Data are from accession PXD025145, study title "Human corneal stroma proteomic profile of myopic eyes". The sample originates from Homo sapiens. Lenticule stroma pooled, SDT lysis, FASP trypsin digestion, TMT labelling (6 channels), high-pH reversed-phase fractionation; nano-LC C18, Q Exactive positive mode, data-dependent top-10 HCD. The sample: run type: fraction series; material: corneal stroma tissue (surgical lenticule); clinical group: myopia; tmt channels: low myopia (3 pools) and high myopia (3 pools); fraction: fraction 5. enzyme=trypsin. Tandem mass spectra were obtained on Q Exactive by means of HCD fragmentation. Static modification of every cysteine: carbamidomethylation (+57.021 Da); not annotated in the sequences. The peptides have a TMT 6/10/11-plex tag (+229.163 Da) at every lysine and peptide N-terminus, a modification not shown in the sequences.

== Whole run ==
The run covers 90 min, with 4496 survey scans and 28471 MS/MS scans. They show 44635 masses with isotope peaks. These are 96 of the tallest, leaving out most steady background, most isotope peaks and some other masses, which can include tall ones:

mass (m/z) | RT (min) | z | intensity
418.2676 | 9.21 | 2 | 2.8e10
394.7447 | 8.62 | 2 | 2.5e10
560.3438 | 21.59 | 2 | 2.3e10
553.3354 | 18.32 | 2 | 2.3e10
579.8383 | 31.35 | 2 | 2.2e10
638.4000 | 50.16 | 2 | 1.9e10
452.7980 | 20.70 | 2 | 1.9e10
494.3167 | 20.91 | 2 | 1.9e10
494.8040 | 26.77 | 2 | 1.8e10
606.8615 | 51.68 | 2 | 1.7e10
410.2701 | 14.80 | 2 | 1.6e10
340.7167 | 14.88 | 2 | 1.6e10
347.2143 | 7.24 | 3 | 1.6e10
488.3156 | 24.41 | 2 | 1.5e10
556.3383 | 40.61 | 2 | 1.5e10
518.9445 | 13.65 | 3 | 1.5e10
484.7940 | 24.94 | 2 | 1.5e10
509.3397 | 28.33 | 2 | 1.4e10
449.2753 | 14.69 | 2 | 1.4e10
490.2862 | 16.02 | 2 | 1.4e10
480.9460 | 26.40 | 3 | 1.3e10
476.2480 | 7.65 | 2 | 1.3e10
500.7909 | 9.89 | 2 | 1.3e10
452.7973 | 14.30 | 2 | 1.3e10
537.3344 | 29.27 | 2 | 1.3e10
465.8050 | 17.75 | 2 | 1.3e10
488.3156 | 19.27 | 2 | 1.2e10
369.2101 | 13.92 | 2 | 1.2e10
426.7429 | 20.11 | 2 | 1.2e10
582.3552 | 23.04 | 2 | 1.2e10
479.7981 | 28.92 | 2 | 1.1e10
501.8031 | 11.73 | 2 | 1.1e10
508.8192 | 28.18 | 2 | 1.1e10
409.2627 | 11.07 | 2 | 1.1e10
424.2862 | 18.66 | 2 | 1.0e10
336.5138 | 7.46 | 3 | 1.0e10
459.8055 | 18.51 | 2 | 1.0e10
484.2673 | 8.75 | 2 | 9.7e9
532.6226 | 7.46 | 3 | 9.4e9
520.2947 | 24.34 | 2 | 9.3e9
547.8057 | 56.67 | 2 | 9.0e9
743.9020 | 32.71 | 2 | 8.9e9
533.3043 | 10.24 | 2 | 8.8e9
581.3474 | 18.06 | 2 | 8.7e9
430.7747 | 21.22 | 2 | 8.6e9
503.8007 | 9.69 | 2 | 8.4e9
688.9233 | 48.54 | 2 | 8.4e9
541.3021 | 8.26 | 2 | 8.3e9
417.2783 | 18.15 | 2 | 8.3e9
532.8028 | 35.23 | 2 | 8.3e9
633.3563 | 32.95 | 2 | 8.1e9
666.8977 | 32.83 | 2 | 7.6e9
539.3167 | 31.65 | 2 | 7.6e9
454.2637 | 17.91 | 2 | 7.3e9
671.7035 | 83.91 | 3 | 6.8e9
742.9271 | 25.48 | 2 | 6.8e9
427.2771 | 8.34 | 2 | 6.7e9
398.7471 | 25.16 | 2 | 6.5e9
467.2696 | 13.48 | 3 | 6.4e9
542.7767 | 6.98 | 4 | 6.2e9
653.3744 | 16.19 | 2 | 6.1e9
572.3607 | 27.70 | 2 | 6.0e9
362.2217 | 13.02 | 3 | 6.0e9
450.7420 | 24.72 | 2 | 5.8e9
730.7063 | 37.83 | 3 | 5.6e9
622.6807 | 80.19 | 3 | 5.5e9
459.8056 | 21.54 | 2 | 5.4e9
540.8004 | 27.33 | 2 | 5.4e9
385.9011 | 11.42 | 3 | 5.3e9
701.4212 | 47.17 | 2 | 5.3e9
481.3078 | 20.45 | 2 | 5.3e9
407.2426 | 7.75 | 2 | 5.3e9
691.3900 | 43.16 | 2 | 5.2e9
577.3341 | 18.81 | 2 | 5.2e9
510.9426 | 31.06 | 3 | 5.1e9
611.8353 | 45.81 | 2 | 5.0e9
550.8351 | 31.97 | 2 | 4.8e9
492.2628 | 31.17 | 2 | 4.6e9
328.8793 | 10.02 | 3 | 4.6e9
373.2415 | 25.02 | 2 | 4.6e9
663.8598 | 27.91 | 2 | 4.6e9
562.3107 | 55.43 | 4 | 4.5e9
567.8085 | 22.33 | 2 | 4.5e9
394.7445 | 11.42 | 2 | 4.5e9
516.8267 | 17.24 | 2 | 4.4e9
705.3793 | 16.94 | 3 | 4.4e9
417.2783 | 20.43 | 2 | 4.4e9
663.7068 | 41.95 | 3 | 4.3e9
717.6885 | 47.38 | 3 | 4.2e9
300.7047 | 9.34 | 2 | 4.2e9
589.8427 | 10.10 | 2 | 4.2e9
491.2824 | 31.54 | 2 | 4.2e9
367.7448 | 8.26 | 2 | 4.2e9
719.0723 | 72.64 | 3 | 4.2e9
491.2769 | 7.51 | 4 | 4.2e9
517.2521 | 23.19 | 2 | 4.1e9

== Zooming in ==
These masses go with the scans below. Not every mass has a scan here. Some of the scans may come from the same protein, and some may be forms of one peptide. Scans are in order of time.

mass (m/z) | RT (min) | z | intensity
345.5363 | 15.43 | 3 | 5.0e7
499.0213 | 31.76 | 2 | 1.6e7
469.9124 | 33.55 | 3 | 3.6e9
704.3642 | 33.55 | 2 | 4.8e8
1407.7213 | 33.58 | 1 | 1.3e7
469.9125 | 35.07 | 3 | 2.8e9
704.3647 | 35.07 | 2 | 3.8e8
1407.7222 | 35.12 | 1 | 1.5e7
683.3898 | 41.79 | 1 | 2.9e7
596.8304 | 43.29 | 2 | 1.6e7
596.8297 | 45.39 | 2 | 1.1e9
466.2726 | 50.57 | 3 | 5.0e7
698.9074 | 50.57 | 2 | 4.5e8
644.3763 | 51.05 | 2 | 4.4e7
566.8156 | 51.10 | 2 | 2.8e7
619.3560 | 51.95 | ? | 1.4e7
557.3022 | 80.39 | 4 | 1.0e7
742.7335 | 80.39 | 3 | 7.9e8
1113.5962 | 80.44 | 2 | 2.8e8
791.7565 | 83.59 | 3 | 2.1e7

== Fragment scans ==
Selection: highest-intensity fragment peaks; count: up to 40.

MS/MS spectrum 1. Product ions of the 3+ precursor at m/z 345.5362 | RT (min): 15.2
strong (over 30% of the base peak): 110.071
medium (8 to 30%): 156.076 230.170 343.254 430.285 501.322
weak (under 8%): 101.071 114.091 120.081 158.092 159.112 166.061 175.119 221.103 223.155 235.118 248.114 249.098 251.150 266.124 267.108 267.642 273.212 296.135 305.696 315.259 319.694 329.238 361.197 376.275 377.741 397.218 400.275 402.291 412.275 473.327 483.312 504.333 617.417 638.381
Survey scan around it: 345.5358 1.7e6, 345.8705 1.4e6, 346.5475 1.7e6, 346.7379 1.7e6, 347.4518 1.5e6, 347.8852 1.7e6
Best match: ISAHLQH - high, 95%
Source protein: Keratocan (KERA, O60938)
Fragment assignments:
Imm-Q	101.071
Imm-H	110.071
y1+	156.076
int. HL-CO	223.155
intact tag	230.170
int. HL	251.150
y2-H2O+	266.124
y2-NH3+	267.108
y4++	267.642
int. SAH	296.135
a1+	315.259
b4++	319.694
b1+	343.254
y3+	397.218
a2+	402.291
b2-H2O+	412.275
b2+	430.285
a3+	473.327
b3-H2O+	483.312
b3+	501.322
b4+	638.381

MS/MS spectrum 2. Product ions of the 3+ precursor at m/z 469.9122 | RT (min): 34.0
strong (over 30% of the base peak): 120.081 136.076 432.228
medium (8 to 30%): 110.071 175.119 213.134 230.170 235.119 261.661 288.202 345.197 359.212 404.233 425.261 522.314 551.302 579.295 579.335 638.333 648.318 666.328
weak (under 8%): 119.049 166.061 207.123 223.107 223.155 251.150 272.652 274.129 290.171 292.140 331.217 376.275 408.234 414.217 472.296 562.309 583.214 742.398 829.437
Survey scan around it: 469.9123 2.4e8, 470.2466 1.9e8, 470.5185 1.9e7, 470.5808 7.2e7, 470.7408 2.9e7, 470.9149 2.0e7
Best match: DSFSYGPHLR - very high, 99%
Source protein: Keratocan (KERA, O60938)
Fragment assignments:
Imm-H	110.071
Imm-F	120.081
Imm-Y	136.076
y1+	175.119
int. PH-CO	207.123
y3++	213.134
int. HL-CO	223.155
intact tag	230.170
int. PH	235.119
int. HL	251.150
y4++	261.661
y2+	288.202
y5++	290.171
int. GPH	292.140
b1+	345.197
a2+	404.233
y3-NH3+	408.234
b2-H2O+	414.217
y3+	425.261
b2+	432.228
y4+	522.314
a3+	551.302
y5-NH3+	562.309
b3+	579.295
y5+	579.335
a4+	638.333
b4-H2O+	648.318
b4+	666.328
y6+	742.398
y7+	829.437

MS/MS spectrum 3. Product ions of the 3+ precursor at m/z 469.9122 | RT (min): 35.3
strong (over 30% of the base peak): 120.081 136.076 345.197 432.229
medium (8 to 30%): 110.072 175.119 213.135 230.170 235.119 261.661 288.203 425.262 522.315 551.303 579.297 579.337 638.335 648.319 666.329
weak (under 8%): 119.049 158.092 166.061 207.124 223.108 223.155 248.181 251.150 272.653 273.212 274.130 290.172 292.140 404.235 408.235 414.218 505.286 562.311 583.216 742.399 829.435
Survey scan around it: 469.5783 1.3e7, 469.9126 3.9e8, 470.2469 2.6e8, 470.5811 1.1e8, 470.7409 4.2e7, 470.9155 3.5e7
The same precursor as scan 2. The peaks in common include that scan's y3+, y3++, y4+, y4++, y5+, y5++, y6+ and y7+.
Best match: DSFSYGPHLR - very high, 99%
Source protein: Keratocan (KERA, O60938)
Fragment assignments:
Imm-H	110.072
Imm-F	120.081
Imm-Y	136.076
y1-NH3+	158.092
y1+	175.119
int. PH-CO	207.124
y3++	213.135
int. HL-CO	223.155
intact tag	230.170
int. PH	235.119
int. HL	251.150
y4++	261.661
y2+	288.203
y5++	290.172
int. GPH	292.140
b1+	345.197
a2+	404.235
y3-NH3+	408.235
b2-H2O+	414.218
y3+	425.262
b2+	432.229
y4-NH3+	505.286
y4+	522.315
a3+	551.303
y5-NH3+	562.311
b3+	579.297
y5+	579.337
a4+	638.335
b4-H2O+	648.319
b4+	666.329
y6+	742.399
y7+	829.435

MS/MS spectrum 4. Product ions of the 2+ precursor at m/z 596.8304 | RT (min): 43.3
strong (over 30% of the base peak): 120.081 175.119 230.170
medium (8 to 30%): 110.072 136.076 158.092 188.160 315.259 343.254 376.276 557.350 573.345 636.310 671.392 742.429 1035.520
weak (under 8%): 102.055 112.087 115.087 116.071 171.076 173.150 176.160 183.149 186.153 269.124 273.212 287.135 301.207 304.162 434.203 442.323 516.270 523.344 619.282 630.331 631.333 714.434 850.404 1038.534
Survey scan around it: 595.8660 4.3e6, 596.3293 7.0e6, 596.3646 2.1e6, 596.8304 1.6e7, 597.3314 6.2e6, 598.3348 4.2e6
Best match: LVDNAFQ[+0.9840]R - very high, 99%
Source protein: Keratocan (KERA, O60938)
Fragment assignments:
Imm-R-NH3	112.087
Imm-F	120.081
y1-NH3+	158.092
y1+	175.119
intact tag	230.170
y2-NH3+	287.135
y2+	304.162
a1+	315.259
b1+	343.254
y3-NH3+	434.203
b2+	442.323
b3+	557.350
y5-NH3+	619.282
y5+	636.310
b4+	671.392
a5+	714.434
b5+	742.429
y7+	850.404

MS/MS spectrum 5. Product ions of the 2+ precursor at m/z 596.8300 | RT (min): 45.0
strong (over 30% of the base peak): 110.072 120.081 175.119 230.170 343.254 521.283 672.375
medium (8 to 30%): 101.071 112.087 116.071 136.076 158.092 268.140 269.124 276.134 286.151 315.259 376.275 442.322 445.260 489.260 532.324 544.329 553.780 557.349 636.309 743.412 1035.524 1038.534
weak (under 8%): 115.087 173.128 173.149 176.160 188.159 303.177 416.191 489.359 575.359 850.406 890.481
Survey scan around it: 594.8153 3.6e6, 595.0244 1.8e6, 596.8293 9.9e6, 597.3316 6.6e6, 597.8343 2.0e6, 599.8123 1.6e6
Same precursor as scan 4, but 2 min later. A modification may sit on another residue here, which would move the fragments between the two sites. The peaks in common include that scan's b1+, b2+, b3+, y1+, y5+ and y7+.
Best match: LVDN[+0.9840]AFQR - very high, 99%
Source protein: Keratocan (KERA, O60938)
Fragment assignments:
Imm-Q	101.071
Imm-R-NH3	112.087
Imm-F	120.081
y1-NH3+	158.092
y1+	175.119
intact tag	230.170
int. FQ	276.134
y2-NH3+	286.151
y2+	303.177
a1+	315.259
b1+	343.254
b2+	442.322
y4+	521.283
b3+	557.349
y5+	636.309
b4+	672.375
b5+	743.412
y7+	850.406
b6+	890.481

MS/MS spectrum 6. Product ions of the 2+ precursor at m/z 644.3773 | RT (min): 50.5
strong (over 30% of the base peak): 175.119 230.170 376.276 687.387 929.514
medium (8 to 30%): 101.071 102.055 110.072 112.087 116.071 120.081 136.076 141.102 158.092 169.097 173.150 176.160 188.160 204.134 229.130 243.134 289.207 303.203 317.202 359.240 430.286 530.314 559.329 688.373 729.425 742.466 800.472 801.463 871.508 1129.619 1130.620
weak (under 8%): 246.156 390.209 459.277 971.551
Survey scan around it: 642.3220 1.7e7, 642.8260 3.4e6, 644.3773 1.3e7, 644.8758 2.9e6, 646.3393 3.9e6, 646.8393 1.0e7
Best match: SLEQLQ[+0.9840]LAR - moderate, 80% / SLEQ[+0.9840]LQLAR - very low, 20%
Positional isomers that this scan does not fully resolve.
Source protein: Keratocan (KERA, O60938)
Fragment assignments for the first candidate:
Imm-Q	101.071
Imm-E	102.055
Imm-R-NH3	112.087
y1-NH3+	158.092
y1+	175.119
y2-NH3+	229.130
intact tag	230.170
y2+	246.156
a1+	289.207
b1+	317.202
y3+	359.240
b2+	430.286
b3+	559.329
b4+	687.387
y6+	729.425
b5+	800.472
b6+	929.514
y8+	971.551

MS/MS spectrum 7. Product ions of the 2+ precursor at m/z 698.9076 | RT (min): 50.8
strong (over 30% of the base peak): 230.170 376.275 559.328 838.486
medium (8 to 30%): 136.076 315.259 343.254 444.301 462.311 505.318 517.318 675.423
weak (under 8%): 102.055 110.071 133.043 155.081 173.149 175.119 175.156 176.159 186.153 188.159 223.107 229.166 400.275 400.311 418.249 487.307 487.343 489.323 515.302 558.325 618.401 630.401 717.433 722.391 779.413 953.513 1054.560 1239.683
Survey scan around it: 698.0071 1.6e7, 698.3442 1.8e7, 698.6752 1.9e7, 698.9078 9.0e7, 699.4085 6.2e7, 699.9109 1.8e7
Best match: ITN[+0.9840]YGIEK - very high, 99%
Source protein: Keratocan (KERA, O60938)
Fragment assignments:
Imm-E	102.055
Imm-Y	136.076
intact tag	230.170
a1+	315.259
b1+	343.254
y1+	376.275
b2+	444.301
y2-H2O+	487.307
y2+	505.318
b3+	559.328
y3+	618.401
y4+	675.423
b4+	722.391
b5+	779.413
y5+	838.486
y6+	953.513
y7+	1054.560

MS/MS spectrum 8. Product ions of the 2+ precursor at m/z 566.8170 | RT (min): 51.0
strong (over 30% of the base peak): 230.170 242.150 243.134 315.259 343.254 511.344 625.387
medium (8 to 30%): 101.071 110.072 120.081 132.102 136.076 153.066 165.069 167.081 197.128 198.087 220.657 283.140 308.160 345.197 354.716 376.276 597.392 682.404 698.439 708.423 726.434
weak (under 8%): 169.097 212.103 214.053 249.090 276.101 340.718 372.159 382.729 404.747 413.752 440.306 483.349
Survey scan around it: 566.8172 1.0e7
Best match: LPANTM[+15.9949]QL - very high, 99%
Source protein: Keratocan (KERA, O60938)
Fragment assignments:
Imm-Q	101.071
y1+	132.102
int. PA	169.097
intact tag	230.170
y2-H2O+	242.150
y2-NH3+	243.134
int. TM[+15.9949]	249.090
int. M[+15.9949]Q	276.101
int. PAN	283.140
a1+	315.259
b1+	343.254
b2+	440.306
a3+	483.349
b3+	511.344
a4+	597.392
b4+	625.387
a5+	698.439
b5-H2O+	708.423
b5+	726.434

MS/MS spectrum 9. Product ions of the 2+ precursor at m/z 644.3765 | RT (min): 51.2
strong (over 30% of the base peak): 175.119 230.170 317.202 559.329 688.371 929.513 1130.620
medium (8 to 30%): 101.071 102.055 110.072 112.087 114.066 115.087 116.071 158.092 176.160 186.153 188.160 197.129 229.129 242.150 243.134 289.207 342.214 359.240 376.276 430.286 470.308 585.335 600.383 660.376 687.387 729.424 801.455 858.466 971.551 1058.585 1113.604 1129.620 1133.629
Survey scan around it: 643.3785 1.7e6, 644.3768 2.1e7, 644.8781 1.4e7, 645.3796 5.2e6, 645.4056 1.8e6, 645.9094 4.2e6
Best match: SLEQ[+0.9840]LQLAR - very high, 99%
Source protein: Keratocan (KERA, O60938)
Fragment assignments:
Imm-Q	101.071
Imm-E	102.055
Imm-R-NH3	112.087
y1-NH3+	158.092
y1+	175.119
y2-NH3+	229.129
intact tag	230.170
int. LQ	242.150
int. LE	243.134
a1+	289.207
b1+	317.202
y3-NH3+	342.214
y3+	359.240
b2+	430.286
b3+	559.329
y5+	600.383
a4+	660.376
b4+	688.371
y6+	729.424
b5+	801.455
y7+	858.466
b6+	929.513
y8+	971.551

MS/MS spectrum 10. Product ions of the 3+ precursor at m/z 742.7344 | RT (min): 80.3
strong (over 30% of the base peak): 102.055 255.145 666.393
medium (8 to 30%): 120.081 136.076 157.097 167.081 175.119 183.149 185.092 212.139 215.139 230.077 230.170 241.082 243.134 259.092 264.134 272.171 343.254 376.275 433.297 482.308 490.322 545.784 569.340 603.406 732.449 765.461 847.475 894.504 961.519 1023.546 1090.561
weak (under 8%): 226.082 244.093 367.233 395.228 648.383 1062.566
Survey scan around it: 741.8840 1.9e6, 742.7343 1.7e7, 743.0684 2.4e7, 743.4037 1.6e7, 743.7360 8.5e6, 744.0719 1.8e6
Best match: LFLEDNELEEVPSPLPR - very high, 99%
Source protein: Keratocan (KERA, O60938)
Fragment assignments:
Imm-E	102.055
Imm-F	120.081
int. PS-CO	157.097
int. PS-H2O	167.081
y1+	175.119
int. PS	185.092
int. LE-CO	215.139
int. NE-H2O	226.082
int. DN	230.077
intact tag	230.170
int. EE-H2O	241.082
int. LE	243.134
int. NE	244.093
y2-NH3+	255.145
int. EE	259.092
y2+	272.171
b1+	343.254
int. PSPL	395.228
y4+	482.308
b2+	490.322
y5+	569.340
b3+	603.406
y6-H2O+	648.383
y6+	666.393
b4+	732.449
y7+	765.461
b5+	847.475
y8+	894.504
b6+	961.519
y9+	1023.546
a7+	1062.566
b7+	1090.561

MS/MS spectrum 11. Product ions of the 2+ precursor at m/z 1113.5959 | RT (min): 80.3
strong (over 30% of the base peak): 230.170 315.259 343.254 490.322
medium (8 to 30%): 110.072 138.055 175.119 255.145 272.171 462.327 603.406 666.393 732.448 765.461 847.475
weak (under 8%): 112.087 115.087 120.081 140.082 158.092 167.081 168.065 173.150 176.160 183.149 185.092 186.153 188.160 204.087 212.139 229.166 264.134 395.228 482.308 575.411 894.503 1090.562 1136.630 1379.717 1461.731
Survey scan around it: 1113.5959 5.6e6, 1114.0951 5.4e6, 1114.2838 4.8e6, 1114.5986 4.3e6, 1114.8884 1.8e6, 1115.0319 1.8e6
Same neutral mass as scan 10, in a different charge state and at about the same time. The peaks in common include scan 10's b5+, b7+, y1+, y2+, y4+, y6+, y7+ and y8+.
Best match: LFLEDNELEEVPSPLPR - very high, 99%
Source protein: Keratocan (KERA, O60938)
Fragment assignments:
Imm-R-NH3	112.087
Imm-F	120.081
y1-NH3+	158.092
int. PS-H2O	167.081
y1+	175.119
int. PS	185.092
intact tag	230.170
y2-NH3+	255.145
y2+	272.171
a1+	315.259
b1+	343.254
int. PSPL	395.228
a2+	462.327
y4+	482.308
b2+	490.322
a3+	575.411
b3+	603.406
y6+	666.393
b4+	732.448
y7+	765.461
b5+	847.475
y8+	894.503
b7+	1090.562
y10+	1136.630
y12+	1379.717
b10+	1461.731

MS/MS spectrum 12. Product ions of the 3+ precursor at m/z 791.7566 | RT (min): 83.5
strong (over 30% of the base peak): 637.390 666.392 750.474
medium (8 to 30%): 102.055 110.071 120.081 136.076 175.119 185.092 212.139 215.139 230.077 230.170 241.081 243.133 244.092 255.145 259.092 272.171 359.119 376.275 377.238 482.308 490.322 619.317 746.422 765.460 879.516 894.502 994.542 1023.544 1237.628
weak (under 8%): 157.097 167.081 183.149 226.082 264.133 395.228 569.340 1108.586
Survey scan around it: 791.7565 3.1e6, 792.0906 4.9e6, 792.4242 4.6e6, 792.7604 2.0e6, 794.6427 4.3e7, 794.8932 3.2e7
Against scan 10, the neutral mass is about 147.07 Da heavier. The peaks in common include scan 10's y1+, y2+, y4+, y5+, y6+, y7+, y8+ and y9+. Moved by the same mass: scan 10's b1+ to 490.322 (b2+ here), b2+ to 637.390 (b3+ here), b3+ to 750.474 (b4+ here), b4+ to 879.516 (b5+ here), b5+ to 994.542 (b6+ here).
Best match: FLFLEDNELEEVPSPLPR - very high, 99%
Source protein: Keratocan (KERA, O60938)
Fragment assignments:
Imm-E	102.055
Imm-F	120.081
int. PS-CO	157.097
int. PS-H2O	167.081
y1+	175.119
int. PS	185.092
int. LE-CO	215.139
int. NE-H2O	226.082
int. DN	230.077
intact tag	230.170
int. EE-H2O	241.081
int. LE	243.133
int. NE	244.092
y2-NH3+	255.145
int. EE	259.092
y2+	272.171
int. EDN	359.119
b1+	377.238
int. PSPL	395.228
y4+	482.308
b2+	490.322
y5+	569.340
b3+	637.390
y6+	666.392
b4+	750.474
y7+	765.460
b5+	879.516
y8+	894.502
b6+	994.542
y9+	1023.544
b7+	1108.586
b8+	1237.628

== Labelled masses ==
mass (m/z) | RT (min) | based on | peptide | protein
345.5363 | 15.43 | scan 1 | ISAHLQH | KERA
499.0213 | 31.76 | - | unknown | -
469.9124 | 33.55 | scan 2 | DSFSYGPHLR | KERA
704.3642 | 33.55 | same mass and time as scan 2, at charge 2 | DSFSYGPHLR | KERA
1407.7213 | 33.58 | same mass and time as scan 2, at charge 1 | DSFSYGPHLR | KERA
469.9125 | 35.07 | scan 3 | DSFSYGPHLR | KERA
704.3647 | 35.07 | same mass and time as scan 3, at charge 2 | DSFSYGPHLR | KERA
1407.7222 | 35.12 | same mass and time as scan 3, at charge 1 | DSFSYGPHLR | KERA
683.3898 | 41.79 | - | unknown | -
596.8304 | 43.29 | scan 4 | LVDNAFQ[+0.9840]R | KERA
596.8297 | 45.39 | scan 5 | LVDN[+0.9840]AFQR | KERA
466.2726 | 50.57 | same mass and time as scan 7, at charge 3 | ITN[+0.9840]YGIEK | KERA
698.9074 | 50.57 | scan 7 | ITN[+0.9840]YGIEK | KERA
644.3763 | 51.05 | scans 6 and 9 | SLEQ[+0.9840]LQLAR | KERA
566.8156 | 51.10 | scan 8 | LPANTM[+15.9949]QL | KERA
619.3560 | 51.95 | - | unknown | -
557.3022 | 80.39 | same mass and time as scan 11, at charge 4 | LFLEDNELEEVPSPLPR | KERA
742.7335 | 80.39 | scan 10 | LFLEDNELEEVPSPLPR | KERA
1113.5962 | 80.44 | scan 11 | LFLEDNELEEVPSPLPR | KERA
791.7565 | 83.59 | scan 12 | FLFLEDNELEEVPSPLPR | KERA

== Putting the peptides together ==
- Scans 1, 2, 3, 4, 5, 6, 7, 8, 9, 10, 11 and 12: 8 peptides of Keratocan (KERA, O60938). These scans cover residues 107-114, 125-151, 178-185, 211-218, 280-286 and 314-323 of its 352 residues.